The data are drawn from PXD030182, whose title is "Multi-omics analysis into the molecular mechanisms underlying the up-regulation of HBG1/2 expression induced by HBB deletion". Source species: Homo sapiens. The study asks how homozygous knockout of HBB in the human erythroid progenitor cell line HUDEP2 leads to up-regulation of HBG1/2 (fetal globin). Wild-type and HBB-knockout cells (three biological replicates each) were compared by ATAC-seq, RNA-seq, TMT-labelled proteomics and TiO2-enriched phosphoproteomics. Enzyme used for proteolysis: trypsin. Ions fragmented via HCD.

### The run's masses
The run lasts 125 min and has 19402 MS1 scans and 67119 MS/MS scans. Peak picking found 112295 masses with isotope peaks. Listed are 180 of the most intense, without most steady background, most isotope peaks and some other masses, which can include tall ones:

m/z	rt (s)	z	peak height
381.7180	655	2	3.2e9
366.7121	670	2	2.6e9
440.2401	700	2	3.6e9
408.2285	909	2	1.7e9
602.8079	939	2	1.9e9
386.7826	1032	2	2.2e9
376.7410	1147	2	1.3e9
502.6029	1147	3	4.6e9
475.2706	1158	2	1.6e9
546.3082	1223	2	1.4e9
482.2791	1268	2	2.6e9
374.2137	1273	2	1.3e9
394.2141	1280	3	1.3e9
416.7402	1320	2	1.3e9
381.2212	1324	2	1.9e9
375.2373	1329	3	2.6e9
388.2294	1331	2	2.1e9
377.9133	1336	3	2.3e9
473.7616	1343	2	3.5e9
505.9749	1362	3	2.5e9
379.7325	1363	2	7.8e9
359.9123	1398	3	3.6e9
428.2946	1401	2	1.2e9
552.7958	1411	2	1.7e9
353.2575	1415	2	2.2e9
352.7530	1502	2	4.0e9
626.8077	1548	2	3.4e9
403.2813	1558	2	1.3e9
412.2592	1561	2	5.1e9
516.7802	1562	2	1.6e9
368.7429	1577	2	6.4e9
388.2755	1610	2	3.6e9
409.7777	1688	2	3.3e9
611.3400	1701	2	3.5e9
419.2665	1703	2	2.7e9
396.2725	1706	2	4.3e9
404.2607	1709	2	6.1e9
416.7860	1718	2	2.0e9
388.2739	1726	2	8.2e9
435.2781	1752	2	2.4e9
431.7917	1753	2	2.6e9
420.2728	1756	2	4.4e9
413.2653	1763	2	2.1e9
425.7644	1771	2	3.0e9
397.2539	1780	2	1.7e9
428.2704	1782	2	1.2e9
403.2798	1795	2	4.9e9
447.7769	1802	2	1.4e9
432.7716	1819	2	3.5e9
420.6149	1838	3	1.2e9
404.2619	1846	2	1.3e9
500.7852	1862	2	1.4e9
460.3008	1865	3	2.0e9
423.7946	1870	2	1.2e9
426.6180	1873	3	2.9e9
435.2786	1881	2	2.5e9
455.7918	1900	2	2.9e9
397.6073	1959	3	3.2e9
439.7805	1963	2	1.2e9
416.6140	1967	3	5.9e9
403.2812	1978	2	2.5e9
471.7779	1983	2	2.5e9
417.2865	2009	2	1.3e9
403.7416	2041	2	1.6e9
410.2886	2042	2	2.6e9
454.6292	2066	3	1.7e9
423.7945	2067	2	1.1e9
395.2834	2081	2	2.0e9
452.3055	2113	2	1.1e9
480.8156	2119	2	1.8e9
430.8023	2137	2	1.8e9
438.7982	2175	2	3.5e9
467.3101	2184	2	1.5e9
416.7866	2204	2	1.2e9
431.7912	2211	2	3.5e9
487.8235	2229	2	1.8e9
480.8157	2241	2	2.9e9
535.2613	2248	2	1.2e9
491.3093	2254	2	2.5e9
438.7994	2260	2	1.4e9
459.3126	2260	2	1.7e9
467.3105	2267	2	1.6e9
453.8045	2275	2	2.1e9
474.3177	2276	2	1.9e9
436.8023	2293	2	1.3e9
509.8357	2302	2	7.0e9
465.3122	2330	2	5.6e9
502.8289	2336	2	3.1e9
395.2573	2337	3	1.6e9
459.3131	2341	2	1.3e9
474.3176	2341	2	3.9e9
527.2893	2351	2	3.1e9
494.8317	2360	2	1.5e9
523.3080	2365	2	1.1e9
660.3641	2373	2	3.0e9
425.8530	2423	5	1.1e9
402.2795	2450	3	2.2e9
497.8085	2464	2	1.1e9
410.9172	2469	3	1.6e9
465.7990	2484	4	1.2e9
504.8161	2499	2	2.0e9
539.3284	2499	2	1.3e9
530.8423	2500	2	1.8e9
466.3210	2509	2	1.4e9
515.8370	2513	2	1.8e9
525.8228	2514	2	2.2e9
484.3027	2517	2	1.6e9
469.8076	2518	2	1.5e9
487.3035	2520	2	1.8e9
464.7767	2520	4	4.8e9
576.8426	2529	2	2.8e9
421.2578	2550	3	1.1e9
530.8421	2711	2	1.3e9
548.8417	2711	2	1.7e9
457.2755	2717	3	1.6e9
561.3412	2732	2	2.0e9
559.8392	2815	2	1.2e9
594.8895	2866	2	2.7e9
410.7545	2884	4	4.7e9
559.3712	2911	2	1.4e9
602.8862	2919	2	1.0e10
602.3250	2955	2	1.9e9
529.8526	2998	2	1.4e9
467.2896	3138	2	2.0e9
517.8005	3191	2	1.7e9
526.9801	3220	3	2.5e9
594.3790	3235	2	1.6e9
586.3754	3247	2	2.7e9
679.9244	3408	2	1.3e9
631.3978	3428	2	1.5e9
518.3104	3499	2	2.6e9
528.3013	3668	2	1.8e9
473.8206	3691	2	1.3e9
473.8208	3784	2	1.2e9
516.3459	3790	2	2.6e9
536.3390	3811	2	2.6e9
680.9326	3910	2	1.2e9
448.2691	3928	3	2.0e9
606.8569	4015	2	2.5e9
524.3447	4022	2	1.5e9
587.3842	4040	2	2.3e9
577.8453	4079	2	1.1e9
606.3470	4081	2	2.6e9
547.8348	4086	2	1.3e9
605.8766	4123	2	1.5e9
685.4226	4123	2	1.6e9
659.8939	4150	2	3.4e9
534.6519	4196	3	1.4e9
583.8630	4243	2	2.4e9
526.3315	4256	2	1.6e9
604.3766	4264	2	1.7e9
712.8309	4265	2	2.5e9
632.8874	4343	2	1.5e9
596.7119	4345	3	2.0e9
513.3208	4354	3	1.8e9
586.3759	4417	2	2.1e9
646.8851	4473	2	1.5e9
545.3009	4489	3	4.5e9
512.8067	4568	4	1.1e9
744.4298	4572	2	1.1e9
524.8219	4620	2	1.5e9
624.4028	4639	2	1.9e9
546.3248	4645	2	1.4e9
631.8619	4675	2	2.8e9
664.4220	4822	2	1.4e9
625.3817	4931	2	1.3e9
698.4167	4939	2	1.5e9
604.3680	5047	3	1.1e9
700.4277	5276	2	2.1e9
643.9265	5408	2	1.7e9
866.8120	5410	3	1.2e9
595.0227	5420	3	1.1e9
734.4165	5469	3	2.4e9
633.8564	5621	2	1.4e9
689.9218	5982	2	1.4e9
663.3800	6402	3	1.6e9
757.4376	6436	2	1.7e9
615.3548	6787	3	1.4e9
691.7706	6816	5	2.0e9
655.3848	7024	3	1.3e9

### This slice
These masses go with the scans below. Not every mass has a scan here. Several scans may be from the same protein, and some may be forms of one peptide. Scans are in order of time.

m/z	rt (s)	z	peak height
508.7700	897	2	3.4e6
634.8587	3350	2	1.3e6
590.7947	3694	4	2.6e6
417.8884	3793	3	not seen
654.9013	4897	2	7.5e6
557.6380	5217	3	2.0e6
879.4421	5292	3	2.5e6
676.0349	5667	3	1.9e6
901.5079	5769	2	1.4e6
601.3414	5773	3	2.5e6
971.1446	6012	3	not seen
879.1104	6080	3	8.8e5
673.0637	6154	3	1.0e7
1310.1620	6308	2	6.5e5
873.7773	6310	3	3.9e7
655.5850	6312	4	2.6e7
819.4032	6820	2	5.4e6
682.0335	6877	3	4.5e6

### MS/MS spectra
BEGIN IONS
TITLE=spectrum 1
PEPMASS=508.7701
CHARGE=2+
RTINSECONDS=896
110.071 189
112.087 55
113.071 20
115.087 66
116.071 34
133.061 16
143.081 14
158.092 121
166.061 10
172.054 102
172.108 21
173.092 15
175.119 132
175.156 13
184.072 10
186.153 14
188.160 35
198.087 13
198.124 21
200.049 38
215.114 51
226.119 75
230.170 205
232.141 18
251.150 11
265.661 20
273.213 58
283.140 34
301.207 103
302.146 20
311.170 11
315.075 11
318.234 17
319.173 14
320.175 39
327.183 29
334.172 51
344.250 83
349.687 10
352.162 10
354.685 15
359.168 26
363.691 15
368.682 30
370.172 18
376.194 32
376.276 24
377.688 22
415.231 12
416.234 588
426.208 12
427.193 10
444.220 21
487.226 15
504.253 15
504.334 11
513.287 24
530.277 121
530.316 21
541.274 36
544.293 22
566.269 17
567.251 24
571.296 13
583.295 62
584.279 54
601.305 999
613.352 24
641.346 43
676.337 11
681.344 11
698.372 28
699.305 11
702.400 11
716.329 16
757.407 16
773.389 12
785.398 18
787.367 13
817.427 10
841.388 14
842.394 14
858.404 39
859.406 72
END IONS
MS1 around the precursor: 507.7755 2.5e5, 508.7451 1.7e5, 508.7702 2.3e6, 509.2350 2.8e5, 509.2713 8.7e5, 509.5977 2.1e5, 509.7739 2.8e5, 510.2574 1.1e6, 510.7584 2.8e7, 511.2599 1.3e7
Rank 1: (+229.16)-ADPQGSGR (confident)
Identified fragments: {"Imm-R-NH3": 112.087, "y1-NH3": 158.092, "y1": 175.119, "internal PQ-CO": 198.124, "y2-NH3": 215.114, "internal PQ": 226.119, "tag ion": 230.170, "y2": 232.141, "a1": 273.213, "internal PQG": 283.140, "b1": 301.207, "y3-NH3": 302.146, "y3": 319.173, "y4-NH3": 359.168, "internal PQGS": 370.172, "y4": 376.194, "b2": 416.234, "internal PQGSG": 427.193, "y5-NH3": 487.226, "y5": 504.253, "b3": 513.287, "y6-H2O": 583.295, "y6-NH3": 584.279, "y6": 601.305, "a4": 613.352, "b4": 641.346, "b5-NH3": 681.344, "b5": 698.372, "y7-NH3": 699.305, "y7": 716.329, "a6": 757.407, "b6": 785.398}

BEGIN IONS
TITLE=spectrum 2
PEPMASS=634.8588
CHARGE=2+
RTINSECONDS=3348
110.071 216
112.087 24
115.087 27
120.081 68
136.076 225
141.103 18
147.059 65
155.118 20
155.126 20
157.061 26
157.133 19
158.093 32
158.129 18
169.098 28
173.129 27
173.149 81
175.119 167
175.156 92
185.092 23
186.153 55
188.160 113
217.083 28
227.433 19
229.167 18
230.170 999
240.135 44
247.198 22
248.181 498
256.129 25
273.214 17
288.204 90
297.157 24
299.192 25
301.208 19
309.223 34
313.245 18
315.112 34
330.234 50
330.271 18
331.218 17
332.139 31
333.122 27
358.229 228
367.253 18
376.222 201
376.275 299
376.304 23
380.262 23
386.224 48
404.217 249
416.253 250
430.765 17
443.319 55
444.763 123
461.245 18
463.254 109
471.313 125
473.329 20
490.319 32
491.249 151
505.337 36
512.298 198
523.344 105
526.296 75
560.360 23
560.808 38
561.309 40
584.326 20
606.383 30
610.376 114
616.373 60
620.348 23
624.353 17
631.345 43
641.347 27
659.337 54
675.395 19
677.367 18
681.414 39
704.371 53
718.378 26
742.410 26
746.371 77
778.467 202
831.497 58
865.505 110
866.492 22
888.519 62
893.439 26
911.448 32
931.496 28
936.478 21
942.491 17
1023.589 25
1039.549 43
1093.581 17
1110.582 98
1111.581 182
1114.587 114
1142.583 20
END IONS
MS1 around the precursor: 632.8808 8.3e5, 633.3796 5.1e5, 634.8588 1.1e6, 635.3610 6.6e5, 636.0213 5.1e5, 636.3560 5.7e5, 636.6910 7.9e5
Rank 1: [+229.1629]-C[+71.0371]SPASFK[+229.1629] (probable)
Identified fragments: {"Imm-F": 120.081, "tag ion": 230.170, "internal SPA": 256.129, "a1": 376.222, "y1": 376.275, "b1": 404.217, "a2": 463.254, "b2": 491.249, "y2-H2O": 505.337, "y2": 523.344, "y3": 610.376, "a4": 631.345, "b4": 659.337, "y4": 681.414, "a5": 718.378, "b5": 746.371, "y5": 778.467, "y6": 865.505, "b6": 893.439}

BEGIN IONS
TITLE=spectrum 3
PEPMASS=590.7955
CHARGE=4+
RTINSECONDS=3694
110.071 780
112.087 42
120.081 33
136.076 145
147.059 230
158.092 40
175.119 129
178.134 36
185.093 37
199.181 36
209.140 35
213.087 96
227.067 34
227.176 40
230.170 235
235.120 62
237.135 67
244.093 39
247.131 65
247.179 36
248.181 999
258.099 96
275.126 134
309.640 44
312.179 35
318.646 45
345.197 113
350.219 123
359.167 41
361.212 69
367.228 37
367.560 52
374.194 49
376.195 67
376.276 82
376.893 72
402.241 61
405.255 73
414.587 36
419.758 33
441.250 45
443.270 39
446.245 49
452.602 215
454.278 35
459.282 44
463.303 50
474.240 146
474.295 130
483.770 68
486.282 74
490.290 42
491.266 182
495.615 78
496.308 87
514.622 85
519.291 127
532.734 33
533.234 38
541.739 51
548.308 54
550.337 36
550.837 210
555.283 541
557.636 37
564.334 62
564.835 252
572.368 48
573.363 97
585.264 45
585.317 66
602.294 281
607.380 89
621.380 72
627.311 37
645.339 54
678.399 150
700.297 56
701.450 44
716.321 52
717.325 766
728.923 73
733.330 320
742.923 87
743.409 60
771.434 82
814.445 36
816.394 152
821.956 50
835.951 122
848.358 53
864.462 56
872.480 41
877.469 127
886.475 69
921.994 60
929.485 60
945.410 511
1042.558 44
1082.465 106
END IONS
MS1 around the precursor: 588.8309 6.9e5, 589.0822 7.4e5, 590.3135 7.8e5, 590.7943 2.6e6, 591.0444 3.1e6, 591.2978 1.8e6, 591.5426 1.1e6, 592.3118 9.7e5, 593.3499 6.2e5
Rank 1: (+229.16)-DEQDVLLVHHPDMPENSR (confident)
Identified fragments: {"Imm-H": 110.071, "Imm-R-NH3": 112.087, "y1-NH3": 158.092, "y1": 175.119, "tag ion": 230.170, "b1": 345.197, "internal LVH": 350.219, "y3-NH3": 359.167, "internal VHH": 374.194, "y3": 376.195, "a2": 446.245, "internal LLVH": 463.303, "b2": 474.240, "y9-H2O++": 532.734, "y9-H2O++ isotope": 533.234, "y9++": 541.739, "b3": 602.294, "b4-NH3": 700.297, "b4": 717.325, "y6": 733.330, "b5": 816.394, "y7": 848.358, "b6": 929.485, "y8": 945.410, "b7": 1042.558, "y9": 1082.465}

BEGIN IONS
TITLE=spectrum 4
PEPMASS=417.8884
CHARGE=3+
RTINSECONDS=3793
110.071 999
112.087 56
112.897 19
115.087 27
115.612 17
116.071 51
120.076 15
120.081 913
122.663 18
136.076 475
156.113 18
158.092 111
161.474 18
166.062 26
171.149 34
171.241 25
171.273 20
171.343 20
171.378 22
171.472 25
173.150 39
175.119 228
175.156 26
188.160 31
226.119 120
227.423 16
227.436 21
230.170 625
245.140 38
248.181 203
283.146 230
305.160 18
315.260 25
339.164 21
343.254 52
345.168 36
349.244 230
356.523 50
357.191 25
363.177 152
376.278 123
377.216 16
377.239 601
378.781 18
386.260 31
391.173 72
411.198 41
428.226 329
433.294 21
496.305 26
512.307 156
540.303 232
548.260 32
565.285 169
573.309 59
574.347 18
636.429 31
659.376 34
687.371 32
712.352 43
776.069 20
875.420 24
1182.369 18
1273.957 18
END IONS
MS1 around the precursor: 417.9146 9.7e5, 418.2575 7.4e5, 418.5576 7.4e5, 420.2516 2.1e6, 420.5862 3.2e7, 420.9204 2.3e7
Rank 1: (+229.16)-FYFHD(-18.01)GVR (probable)
Identified fragments: {"Imm-H": 110.071, "Imm-R-NH3": 112.087, "Imm-F": 120.081, "Imm-Y": 136.076, "y1-NH3": 158.092, "y1": 175.119, "tag ion": 230.170, "y5++": 283.146, "a1": 349.244, "b1": 377.239, "internal HD(-18.01)GV": 391.173, "y4-NH3": 411.198, "y4": 428.226, "a2": 512.307, "b2": 540.303, "y5-NH3": 548.260, "y5": 565.285, "a3": 659.376, "b3": 687.371, "y6": 712.352, "y7": 875.420}

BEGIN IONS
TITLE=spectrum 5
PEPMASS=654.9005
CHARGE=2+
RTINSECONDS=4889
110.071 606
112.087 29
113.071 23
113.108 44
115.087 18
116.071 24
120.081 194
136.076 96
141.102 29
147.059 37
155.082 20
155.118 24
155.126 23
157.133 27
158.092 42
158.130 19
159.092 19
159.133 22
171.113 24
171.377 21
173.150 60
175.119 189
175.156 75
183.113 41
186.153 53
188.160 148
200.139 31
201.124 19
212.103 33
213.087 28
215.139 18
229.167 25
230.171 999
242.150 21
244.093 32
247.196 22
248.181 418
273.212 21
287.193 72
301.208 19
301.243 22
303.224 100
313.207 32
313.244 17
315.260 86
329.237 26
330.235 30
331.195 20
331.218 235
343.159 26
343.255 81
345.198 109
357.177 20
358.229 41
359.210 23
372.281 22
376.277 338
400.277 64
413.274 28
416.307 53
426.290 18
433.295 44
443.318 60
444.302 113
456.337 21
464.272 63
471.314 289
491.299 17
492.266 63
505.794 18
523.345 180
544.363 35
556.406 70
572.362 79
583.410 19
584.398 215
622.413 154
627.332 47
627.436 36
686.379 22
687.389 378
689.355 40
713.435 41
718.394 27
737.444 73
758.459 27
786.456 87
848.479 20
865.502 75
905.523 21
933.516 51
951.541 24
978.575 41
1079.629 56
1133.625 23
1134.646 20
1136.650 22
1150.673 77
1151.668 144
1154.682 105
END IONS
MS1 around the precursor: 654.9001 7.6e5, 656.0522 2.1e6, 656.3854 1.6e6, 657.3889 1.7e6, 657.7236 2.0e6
Rank 1: (+229.16)-TIQDVFK(+229.16) (confident)
Identified fragments: {"Imm-F": 120.081, "tag ion": 230.171, "a1": 303.224, "b1": 331.218, "internal QDV": 343.159, "internal IQD": 357.177, "y1": 376.277, "a2": 416.307, "b2-H2O": 426.290, "b2": 444.302, "y2": 523.345, "a3": 544.363, "b3": 572.362, "y3": 622.413, "b4": 687.389, "y4": 737.444, "a5": 758.459, "b5": 786.456, "y5-NH3": 848.479, "y5": 865.502, "y6": 978.575}

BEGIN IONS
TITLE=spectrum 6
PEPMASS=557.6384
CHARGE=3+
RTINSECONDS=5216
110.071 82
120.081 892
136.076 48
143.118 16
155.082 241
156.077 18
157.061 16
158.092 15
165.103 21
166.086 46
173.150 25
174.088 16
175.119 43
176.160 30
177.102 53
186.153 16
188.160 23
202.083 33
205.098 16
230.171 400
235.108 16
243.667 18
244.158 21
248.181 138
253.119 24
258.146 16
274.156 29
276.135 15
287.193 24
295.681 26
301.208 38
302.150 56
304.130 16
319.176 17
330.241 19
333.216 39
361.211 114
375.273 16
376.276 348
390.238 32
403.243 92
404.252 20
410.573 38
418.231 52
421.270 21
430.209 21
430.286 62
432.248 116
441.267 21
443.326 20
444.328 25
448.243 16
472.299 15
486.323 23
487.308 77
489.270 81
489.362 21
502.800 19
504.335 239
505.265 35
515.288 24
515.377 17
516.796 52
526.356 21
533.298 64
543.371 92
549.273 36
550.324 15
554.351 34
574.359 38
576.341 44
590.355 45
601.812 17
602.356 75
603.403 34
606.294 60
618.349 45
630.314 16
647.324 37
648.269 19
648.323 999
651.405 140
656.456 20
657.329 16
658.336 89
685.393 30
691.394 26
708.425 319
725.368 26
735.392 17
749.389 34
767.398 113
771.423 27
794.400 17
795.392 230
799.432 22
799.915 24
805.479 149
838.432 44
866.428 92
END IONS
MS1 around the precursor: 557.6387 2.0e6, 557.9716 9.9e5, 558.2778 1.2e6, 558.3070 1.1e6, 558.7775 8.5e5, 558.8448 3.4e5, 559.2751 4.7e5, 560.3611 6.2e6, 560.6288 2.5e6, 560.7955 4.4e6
Rank 1: (+229.16)-MATDFAPGFQK(+229.16) (confident)
Identified fragments: {"Imm-F": 120.081, "internal PG": 155.082, "internal GF-CO": 177.102, "internal GF": 205.098, "tag ion": 230.171, "y2-NH3++": 244.158, "internal FQ": 276.135, "internal PGF": 302.150, "a1": 333.216, "b1": 361.211, "y1": 376.276, "y5++": 403.243, "a2": 404.252, "internal PGFQ": 430.209, "b2": 432.248, "y2-H2O": 486.323, "y2-NH3": 487.308, "y2": 504.335, "b3-H2O": 515.288, "b3": 533.298, "b4-H2O": 630.314, "b4": 648.323, "y3": 651.405, "y4-NH3": 691.394, "y4": 708.425, "a5": 767.398, "b5": 795.392, "y5": 805.479, "a6": 838.432, "b6": 866.428}

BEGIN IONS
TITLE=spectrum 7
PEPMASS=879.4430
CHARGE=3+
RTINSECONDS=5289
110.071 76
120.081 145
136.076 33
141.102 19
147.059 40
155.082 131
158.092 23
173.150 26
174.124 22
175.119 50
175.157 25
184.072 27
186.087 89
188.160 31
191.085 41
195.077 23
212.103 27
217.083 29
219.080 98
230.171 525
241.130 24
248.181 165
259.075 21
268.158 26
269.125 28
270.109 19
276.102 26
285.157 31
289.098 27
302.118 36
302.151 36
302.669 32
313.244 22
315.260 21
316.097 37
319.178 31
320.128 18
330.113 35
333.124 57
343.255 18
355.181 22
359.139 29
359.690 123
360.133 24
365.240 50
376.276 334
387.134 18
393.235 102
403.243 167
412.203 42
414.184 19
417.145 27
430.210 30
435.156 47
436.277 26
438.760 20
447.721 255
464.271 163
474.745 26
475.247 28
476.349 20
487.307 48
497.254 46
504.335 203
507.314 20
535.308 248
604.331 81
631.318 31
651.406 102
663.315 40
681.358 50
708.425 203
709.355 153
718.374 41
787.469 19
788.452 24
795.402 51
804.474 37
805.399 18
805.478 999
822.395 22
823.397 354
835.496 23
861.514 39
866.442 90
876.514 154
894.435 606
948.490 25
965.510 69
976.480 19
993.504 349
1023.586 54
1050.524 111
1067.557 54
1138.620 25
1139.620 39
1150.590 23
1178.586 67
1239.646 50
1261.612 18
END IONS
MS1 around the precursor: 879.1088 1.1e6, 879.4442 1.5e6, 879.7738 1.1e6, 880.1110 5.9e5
Rank 1: [+229.1629]-YAAC[+71.0371]NAVGQM[+15.9949]ATDFAPGFQK[+229.1629] with an M+1 precursor (probable)
Identified fragments: {"Imm-F": 120.081, "Imm-Y": 136.076, "internal PG": 155.082, "internal NA-CO": 158.092, "internal NA": 186.087, "internal M[+15.9949]A-CO": 191.085, "internal TD": 217.083, "internal M[+15.9949]A": 219.080, "tag ion": 230.171, "internal QM[+15.9949]": 276.102, "internal NAV": 285.157, "internal C[+71.0371]N": 289.098, "internal M[+15.9949]AT-H2O": 302.118, "internal PGF": 302.151, "internal M[+15.9949]AT": 320.128, "internal GQM[+15.9949]": 333.124, "internal AC[+71.0371]N": 360.133, "a1": 365.240, "y1": 376.276, "b1": 393.235, "y5++": 403.243, "internal PGFQ": 430.210, "internal M[+15.9949]ATD": 435.156, "a2": 436.277, "y6++": 438.760, "b2": 464.271, "y2-NH3": 487.307, "y2": 504.335, "a3": 507.314, "b3": 535.308, "y3": 651.406, "a4": 681.358, "y4": 708.425, "b4": 709.355, "y5-NH3": 788.452, "a5": 795.402, "y5": 805.478, "b5": 823.397, "a6": 866.442, "y6": 876.514, "b6": 894.435, "a7": 965.510, "b7-NH3": 976.480, "b7": 993.504, "y7": 1023.586, "b8": 1050.524, "y8": 1138.620, "y8 isotope": 1139.620, "a9": 1150.590, "b9": 1178.586}

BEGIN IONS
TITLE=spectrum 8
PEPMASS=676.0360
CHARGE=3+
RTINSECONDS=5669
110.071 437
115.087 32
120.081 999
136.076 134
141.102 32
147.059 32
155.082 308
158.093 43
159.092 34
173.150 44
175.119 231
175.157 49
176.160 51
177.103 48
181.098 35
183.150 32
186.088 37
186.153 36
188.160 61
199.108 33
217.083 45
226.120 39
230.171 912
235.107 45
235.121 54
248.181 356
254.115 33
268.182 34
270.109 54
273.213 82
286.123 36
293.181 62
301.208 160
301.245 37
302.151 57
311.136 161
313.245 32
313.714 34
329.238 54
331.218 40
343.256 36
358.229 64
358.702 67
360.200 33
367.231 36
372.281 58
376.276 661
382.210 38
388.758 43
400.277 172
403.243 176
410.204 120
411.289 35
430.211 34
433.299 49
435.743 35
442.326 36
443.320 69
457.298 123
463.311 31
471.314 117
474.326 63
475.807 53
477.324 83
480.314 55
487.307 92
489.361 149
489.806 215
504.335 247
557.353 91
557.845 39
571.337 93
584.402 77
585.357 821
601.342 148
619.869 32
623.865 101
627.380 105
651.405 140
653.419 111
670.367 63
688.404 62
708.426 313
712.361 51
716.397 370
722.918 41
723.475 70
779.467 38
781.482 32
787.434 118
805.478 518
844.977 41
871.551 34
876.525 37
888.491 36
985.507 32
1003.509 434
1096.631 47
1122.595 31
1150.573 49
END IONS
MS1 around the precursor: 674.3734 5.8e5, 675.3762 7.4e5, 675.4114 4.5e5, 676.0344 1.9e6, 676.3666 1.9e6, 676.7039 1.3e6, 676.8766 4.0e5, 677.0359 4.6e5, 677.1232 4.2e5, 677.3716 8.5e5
Relative to scan 6, this peptide measures about 355.19 Da heavier. The peaks in common include that scan's y1, y2, y3, y4, y5 and y5++. Shifted by that mass: that scan's b1 to 716.397 (b5 here), b2 to 787.434 (b6 here), b3 to 888.491 (b7 here), b4 to 1003.509 (b8 here), b5 to 1150.573 (b9 here).
Rank 1: (+229.16)-AVGQMATDFAPGFQK(+229.16) (confident)
Identified fragments: {"Imm-F": 120.081, "internal PG": 155.082, "internal GQ-CO": 158.093, "internal GQ": 186.088, "internal TD": 217.083, "internal APG": 226.120, "tag ion": 230.171, "a1": 273.213, "b1": 301.208, "internal PGF": 302.151, "a2": 372.281, "y1": 376.276, "b2": 400.277, "y5++": 403.243, "internal PGFQ": 430.211, "b3": 457.298, "y2-NH3": 487.307, "y2": 504.335, "b4": 585.357, "y3": 651.405, "a5": 688.404, "y4": 708.426, "y11-H2O++": 712.361, "b5": 716.397, "b6": 787.434, "y5": 805.478, "b7": 888.491, "b8-H2O": 985.507, "b8": 1003.509, "b9": 1150.573}

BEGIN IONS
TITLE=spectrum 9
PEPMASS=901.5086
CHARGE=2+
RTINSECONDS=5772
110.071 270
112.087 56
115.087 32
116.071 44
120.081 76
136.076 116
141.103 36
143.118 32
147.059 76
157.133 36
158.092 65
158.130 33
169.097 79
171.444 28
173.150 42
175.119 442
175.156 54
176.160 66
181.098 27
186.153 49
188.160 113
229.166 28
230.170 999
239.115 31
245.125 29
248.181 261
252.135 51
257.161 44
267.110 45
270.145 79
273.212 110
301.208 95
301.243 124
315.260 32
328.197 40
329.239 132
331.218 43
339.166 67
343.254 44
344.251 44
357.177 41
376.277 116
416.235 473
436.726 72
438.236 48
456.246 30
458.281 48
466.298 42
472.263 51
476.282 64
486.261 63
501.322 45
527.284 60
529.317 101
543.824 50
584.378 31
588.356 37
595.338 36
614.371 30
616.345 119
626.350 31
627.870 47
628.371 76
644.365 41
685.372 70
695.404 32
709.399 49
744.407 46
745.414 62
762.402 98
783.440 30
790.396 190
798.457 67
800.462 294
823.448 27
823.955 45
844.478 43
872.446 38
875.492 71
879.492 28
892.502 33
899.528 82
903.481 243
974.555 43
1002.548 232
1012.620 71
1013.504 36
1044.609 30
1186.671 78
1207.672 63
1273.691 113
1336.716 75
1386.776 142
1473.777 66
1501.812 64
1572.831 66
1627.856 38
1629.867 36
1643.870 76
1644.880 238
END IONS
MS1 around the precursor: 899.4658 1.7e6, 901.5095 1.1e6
Rank 1: [+229.1629]-ADLSC[+71.0371]LVPATSVAVR (probable)
Identified fragments: {"Imm-R-NH3": 112.087, "y1-NH3": 158.092, "y1": 175.119, "tag ion": 230.170, "internal PAT-H2O": 252.135, "y2-NH3": 257.161, "internal PAT": 270.145, "a1": 273.212, "b1": 301.208, "y3-NH3": 328.197, "internal PATS": 357.177, "b2": 416.235, "internal PATSV": 456.246, "a3": 501.322, "internal PATSVA": 527.284, "b3": 529.317, "a4": 588.356, "b4": 616.345, "y13-NH3++": 685.372, "a5": 762.402, "y8-NH3": 783.440, "b5": 790.396, "y8": 800.462, "p-H2O++": 892.502, "y9": 899.528, "b6": 903.481, "a7": 974.555, "b7": 1002.548, "y10": 1012.620, "y11": 1186.671, "y12": 1273.691, "y13": 1386.776, "y14": 1501.812}

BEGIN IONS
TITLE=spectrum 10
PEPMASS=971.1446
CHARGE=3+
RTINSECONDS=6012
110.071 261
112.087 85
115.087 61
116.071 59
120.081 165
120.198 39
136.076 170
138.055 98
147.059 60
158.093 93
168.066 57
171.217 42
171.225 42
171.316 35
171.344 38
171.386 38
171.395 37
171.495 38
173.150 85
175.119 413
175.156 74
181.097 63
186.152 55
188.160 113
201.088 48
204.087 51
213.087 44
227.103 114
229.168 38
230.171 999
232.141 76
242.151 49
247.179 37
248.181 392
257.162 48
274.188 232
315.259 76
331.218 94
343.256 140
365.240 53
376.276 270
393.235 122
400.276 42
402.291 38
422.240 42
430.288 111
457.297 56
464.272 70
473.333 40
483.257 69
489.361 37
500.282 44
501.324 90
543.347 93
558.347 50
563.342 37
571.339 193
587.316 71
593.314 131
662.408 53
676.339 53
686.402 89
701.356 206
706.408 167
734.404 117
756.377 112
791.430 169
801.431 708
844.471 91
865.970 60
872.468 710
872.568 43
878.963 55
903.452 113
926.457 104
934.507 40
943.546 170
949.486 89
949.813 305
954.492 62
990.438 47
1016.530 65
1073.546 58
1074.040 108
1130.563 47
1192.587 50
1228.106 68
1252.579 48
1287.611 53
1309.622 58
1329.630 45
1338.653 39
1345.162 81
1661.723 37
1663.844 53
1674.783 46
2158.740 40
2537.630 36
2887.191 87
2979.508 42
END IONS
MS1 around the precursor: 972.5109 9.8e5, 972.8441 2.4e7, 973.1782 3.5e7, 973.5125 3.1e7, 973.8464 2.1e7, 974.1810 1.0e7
Rank 1: [+229.1629]-YAEYFLRPM[+15.9949]LQYVC[+71.0371]DNSPEVR with an M+2 precursor (probable)
Identified fragments: {"Imm-R-NH3": 112.087, "Imm-F": 120.081, "Imm-Y": 136.076, "y1-NH3": 158.093, "y1": 175.119, "tag ion": 230.171, "y2-NH3": 257.162, "y2": 274.188, "a1": 365.240, "b1": 393.235, "b2": 464.272, "y4-NH3": 483.257, "y4": 500.282, "y5": 587.316, "b3": 593.314, "y6": 701.356, "b4": 756.377, "b5": 903.452, "y8": 990.438, "b6": 1016.530, "b19-H2O++": 1309.622}

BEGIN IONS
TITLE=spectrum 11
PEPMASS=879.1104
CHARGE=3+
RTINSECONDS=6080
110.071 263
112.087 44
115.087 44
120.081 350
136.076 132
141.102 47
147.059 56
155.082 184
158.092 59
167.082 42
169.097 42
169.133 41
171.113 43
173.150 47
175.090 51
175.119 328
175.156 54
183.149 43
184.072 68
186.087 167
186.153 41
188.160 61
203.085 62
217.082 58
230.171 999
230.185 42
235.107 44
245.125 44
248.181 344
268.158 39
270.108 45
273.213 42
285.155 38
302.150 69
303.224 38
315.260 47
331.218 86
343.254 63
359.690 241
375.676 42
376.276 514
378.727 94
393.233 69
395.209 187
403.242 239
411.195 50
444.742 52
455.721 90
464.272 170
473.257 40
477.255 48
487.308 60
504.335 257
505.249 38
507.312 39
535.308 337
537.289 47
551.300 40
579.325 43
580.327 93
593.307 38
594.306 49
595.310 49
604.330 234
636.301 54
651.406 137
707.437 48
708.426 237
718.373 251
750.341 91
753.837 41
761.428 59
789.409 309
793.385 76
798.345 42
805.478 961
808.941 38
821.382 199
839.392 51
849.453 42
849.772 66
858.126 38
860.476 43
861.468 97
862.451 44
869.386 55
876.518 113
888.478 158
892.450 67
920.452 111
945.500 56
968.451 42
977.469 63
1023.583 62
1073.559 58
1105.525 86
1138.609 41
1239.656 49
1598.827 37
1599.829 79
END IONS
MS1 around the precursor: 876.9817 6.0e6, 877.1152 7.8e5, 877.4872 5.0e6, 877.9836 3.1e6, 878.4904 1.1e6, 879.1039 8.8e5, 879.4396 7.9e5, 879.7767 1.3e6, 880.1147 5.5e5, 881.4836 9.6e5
Against scan 8, the neutral mass is about 609.22 Da heavier. Recurring here: scan 8's y1, y2, y3, y4, y5 and y5++.
Rank 1: [+229.1629]-YAAC[+71.0371]NAVGQM[+15.9949]ATDFAPGFQK[+229.1629] (probable)
Identified fragments: {"Imm-F": 120.081, "Imm-Y": 136.076, "tag ion": 230.171, "internal NAV": 285.155, "internal PGF": 302.150, "y1": 376.276, "b1": 393.233, "y5++": 403.242, "b2": 464.272, "y2-NH3": 487.308, "y2": 504.335, "a3": 507.312, "b3": 535.308, "y3": 651.406, "y4": 708.426, "y5": 805.478, "y6": 876.518, "y7": 1023.583, "y8": 1138.609, "y9": 1239.656}

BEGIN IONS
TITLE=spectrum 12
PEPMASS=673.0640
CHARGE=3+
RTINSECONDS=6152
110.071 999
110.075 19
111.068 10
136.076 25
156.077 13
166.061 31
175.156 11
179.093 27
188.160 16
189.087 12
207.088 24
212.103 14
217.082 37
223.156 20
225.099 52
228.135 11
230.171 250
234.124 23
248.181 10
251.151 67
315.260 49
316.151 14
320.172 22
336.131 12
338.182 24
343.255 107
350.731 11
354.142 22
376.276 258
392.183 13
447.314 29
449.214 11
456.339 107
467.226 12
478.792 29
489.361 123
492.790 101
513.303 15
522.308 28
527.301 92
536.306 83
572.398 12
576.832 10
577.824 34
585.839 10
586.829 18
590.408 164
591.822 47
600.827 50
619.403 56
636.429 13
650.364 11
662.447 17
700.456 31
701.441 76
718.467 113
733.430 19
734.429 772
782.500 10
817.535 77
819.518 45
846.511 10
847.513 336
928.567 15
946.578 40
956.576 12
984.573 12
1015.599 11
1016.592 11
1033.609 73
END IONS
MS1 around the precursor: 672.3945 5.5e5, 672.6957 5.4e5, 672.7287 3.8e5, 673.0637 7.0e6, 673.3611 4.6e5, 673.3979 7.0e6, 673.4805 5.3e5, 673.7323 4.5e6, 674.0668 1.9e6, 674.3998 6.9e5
Rank 1: (+229.16)-ILYDLHSEVQTLK(+229.16) (confident)
Identified fragments: {"Imm-H": 110.071, "Imm-Y": 136.076, "internal SE-CO": 189.087, "internal HS-H2O": 207.088, "internal SE": 217.082, "internal LH-CO": 223.156, "internal HS": 225.099, "internal VQ": 228.135, "tag ion": 230.171, "internal LH": 251.151, "a1": 315.260, "internal SEV": 316.151, "internal LHS-H2O": 320.172, "internal HSE-H2O": 336.131, "internal LHS": 338.182, "b1": 343.255, "y4-H2O++": 350.731, "internal HSE": 354.142, "y1": 376.276, "internal LYD": 392.183, "b2": 456.339, "internal LHSE": 467.226, "y2": 489.361, "b6++": 492.790, "b7-H2O++": 527.301, "b7++": 536.306, "y3-H2O": 572.398, "y8-H2O++": 576.832, "y8++": 585.839, "y3": 590.408, "b8-H2O++": 591.822, "b8++": 600.827, "b3": 619.403, "b9++": 650.364, "y4-H2O": 700.456, "y4-NH3": 701.441, "y4": 718.467, "b4": 734.429, "y5": 817.535, "a5": 819.518, "b5": 847.513, "y6-H2O": 928.567, "y6": 946.578, "a6": 956.576, "b6": 984.573, "y7-H2O": 1015.599, "y7-NH3": 1016.592, "y7": 1033.609}

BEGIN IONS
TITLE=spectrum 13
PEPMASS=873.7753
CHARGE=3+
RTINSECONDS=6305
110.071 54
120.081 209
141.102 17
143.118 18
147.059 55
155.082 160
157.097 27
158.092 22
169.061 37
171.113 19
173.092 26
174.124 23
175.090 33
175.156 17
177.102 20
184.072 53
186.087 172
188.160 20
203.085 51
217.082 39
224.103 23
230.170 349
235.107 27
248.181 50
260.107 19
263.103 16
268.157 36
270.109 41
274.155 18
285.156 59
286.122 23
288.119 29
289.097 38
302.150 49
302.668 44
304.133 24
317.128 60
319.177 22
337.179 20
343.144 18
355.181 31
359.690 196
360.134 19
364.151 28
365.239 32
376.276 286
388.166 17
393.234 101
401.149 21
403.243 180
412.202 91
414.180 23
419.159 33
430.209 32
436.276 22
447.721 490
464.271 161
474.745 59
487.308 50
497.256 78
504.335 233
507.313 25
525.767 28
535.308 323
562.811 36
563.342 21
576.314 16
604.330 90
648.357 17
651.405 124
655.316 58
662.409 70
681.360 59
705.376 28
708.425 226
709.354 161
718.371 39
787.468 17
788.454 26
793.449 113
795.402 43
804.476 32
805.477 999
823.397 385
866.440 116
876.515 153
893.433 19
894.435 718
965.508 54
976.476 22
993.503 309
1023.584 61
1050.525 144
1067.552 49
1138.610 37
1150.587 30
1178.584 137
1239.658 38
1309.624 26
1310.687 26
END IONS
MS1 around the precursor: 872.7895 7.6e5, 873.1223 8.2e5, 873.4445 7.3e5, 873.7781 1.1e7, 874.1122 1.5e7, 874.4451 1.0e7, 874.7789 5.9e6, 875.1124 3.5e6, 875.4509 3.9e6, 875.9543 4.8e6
Compared with scan 11, the neutral mass is about 16.01 Da lighter. Shared peaks include that scan's y3, y4, y5, y5++, y6, y7, y8 and y9.
Rank 1: [+229.1629]-YAAC[+71.0371]NAVGQMATDFAPGFQK[+229.1629] (probable)
Identified fragments: {"Imm-F": 120.081, "internal AV-CO": 143.118, "internal PG": 155.082, "internal VG": 157.097, "internal NA-CO": 158.092, "internal AV": 171.113, "internal AT": 173.092, "internal MA-CO": 175.090, "internal NA": 186.087, "internal MA": 203.085, "internal TD": 217.082, "tag ion": 230.170, "internal DF-CO": 235.107, "internal QM": 260.107, "internal DF": 263.103, "internal ATD-H2O": 270.109, "internal NAV": 285.156, "internal MAT-H2O": 286.122, "internal ATD": 288.119, "internal C[+71.0371]N": 289.097, "internal PGF": 302.150, "internal MAT": 304.133, "internal AAC[+71.0371]": 317.128, "internal AC[+71.0371]N": 360.134, "internal TDF": 364.151, "a1": 365.239, "y1": 376.276, "internal GQMA": 388.166, "b1": 393.234, "y5++": 403.243, "internal MATD": 419.159, "internal PGFQ": 430.209, "a2": 436.276, "b2": 464.271, "y2-NH3": 487.308, "y2": 504.335, "a3": 507.313, "b3": 535.308, "y3": 651.405, "a4": 681.360, "y4": 708.425, "b4": 709.354, "y5-NH3": 788.454, "a5": 795.402, "y5": 805.477, "b5": 823.397, "a6": 866.440, "y6": 876.515, "b6": 894.435, "a7": 965.508, "b7-NH3": 976.476, "b7": 993.503, "y7": 1023.584, "b8": 1050.525, "y8": 1138.610, "a9": 1150.587, "b9": 1178.584, "y9": 1239.658, "b10": 1309.624, "y10": 1310.687}

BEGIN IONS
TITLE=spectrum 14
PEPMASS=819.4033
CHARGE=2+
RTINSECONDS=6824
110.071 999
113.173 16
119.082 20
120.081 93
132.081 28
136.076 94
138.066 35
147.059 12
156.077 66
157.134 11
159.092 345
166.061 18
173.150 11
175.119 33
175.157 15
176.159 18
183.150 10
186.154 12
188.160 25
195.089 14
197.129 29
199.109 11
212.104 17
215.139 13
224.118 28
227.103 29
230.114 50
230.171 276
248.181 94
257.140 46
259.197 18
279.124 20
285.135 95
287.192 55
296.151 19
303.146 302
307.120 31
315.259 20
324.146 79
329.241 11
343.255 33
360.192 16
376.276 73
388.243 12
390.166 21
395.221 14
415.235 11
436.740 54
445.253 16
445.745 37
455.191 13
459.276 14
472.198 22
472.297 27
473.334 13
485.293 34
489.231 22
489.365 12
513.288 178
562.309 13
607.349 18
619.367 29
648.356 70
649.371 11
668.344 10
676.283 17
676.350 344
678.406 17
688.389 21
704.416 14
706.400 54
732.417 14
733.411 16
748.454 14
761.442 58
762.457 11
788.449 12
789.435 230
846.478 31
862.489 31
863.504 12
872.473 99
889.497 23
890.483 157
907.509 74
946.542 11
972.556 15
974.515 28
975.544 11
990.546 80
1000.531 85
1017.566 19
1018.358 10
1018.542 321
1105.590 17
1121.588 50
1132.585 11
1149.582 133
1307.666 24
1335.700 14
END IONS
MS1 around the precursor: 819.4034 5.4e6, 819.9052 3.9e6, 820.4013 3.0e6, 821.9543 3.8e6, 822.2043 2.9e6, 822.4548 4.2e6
Rank 1: (+229.16)-GPEYLTQMWHF (confident)
Identified fragments: {"Imm-H": 110.071, "Imm-F": 120.081, "Imm-Y": 136.076, "Imm-W": 159.092, "internal LT-H2O": 197.129, "internal PE-CO": 199.109, "internal TQ-H2O": 212.104, "internal LT": 215.139, "internal PE": 227.103, "internal TQ": 230.114, "tag ion": 230.171, "a1": 259.197, "y2-H2O": 285.135, "b1": 287.192, "internal WH-CO": 296.151, "y2": 303.146, "internal WH": 324.146, "internal PEY": 390.166, "a3": 485.293, "b3": 513.288, "a4": 648.356, "b4": 676.350, "a5": 761.442, "b5": 789.435, "a6": 862.489, "b6-H2O": 872.473, "b6": 890.483, "a7": 990.546, "b7-H2O": 1000.531, "b7": 1018.542, "a8": 1121.588, "b8": 1149.582}

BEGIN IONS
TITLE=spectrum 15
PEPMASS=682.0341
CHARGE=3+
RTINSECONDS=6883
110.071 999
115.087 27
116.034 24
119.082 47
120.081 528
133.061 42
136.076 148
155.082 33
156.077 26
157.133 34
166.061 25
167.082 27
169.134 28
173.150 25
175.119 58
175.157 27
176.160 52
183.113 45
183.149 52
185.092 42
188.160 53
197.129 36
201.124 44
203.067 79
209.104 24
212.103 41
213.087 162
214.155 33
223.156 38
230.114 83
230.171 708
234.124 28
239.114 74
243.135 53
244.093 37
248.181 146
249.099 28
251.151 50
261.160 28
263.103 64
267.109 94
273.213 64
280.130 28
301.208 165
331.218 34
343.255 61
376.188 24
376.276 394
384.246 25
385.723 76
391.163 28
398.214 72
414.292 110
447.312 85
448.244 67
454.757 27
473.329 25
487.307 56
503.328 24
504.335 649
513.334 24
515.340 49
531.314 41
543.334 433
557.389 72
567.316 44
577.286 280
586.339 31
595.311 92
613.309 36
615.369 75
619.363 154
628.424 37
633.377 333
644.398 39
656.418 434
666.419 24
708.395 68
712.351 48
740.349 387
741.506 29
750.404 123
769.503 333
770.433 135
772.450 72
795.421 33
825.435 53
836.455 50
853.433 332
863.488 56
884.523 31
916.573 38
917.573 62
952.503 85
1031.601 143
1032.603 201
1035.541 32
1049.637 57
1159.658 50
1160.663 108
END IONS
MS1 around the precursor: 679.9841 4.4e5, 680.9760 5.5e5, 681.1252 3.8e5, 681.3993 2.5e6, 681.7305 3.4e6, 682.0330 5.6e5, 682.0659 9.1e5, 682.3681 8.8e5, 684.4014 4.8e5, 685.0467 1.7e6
Rank 1: (+229.16)-TMDYLVTQIMDQK(+229.16) (confident)
Identified fragments: {"Imm-Y": 136.076, "tag ion": 230.171, "b1": 331.218, "y1": 376.276, "y2-NH3": 487.307, "y2": 504.335, "b3": 577.286, "y3": 619.363, "a4": 712.351, "b4": 740.349, "y4": 750.404, "a5": 825.435, "b5": 853.433, "y5": 863.488, "b6": 952.503, "b7-H2O": 1035.541}

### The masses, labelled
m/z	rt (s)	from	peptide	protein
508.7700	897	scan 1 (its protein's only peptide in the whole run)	(+229.16)-ADPQGSGR	GATC (rests on one peptide)
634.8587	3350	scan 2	[+229.1629]-C[+71.0371]SPASFK[+229.1629]	IPO5
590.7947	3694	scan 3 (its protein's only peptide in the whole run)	(+229.16)-DEQDVLLVHHPDMPENSR	ERAL1 (rests on one peptide)
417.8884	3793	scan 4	(+229.16)-FYFHD(-18.01)GVR	IPO5
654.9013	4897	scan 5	(+229.16)-TIQDVFK(+229.16)	MCM3AP
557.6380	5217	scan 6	(+229.16)-MATDFAPGFQK(+229.16)	IPO5
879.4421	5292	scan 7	[+229.1629]-YAAC[+71.0371]NAVGQM[+15.9949]ATDFAPGFQK[+229.1629] with an M+1 precursor	IPO5
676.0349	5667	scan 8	(+229.16)-AVGQMATDFAPGFQK(+229.16)	IPO5
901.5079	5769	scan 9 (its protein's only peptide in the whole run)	[+229.1629]-ADLSC[+71.0371]LVPATSVAVR	FAM98C (rests on one peptide)
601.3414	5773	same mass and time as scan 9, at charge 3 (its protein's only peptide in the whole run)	[+229.1629]-ADLSC[+71.0371]LVPATSVAVR	FAM98C (rests on one peptide)
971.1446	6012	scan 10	[+229.1629]-YAEYFLRPM[+15.9949]LQYVC[+71.0371]DNSPEVR with an M+2 precursor	IPO5
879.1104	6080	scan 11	[+229.1629]-YAAC[+71.0371]NAVGQM[+15.9949]ATDFAPGFQK[+229.1629]	IPO5
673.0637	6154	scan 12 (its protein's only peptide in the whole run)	(+229.16)-ILYDLHSEVQTLK(+229.16)	SKA3 (rests on one peptide)
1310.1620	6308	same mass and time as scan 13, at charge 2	[+229.1629]-YAAC[+71.0371]NAVGQMATDFAPGFQK[+229.1629]	IPO5
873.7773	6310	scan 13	[+229.1629]-YAAC[+71.0371]NAVGQMATDFAPGFQK[+229.1629]	IPO5
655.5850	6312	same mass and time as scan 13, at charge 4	[+229.1629]-YAAC[+71.0371]NAVGQMATDFAPGFQK[+229.1629]	IPO5
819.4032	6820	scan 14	(+229.16)-GPEYLTQMWHF	IPO5
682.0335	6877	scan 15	(+229.16)-TMDYLVTQIMDQK(+229.16)	MCM3AP

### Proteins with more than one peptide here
- Scans 2, 4, 6, 7, 8, 10, 11, 13 and 14: 7 peptides of Importin-5 (IPO5, O00410). These scans cover residues 417-436, 713-720, 738-748 and 895-922 of its 1097 residues.
- Scans 5 and 15: 2 peptides of Germinal-center associated nuclear protein (MCM3AP, O60318). These scans cover residues 341-347 and 700-712 of its 1980 residues.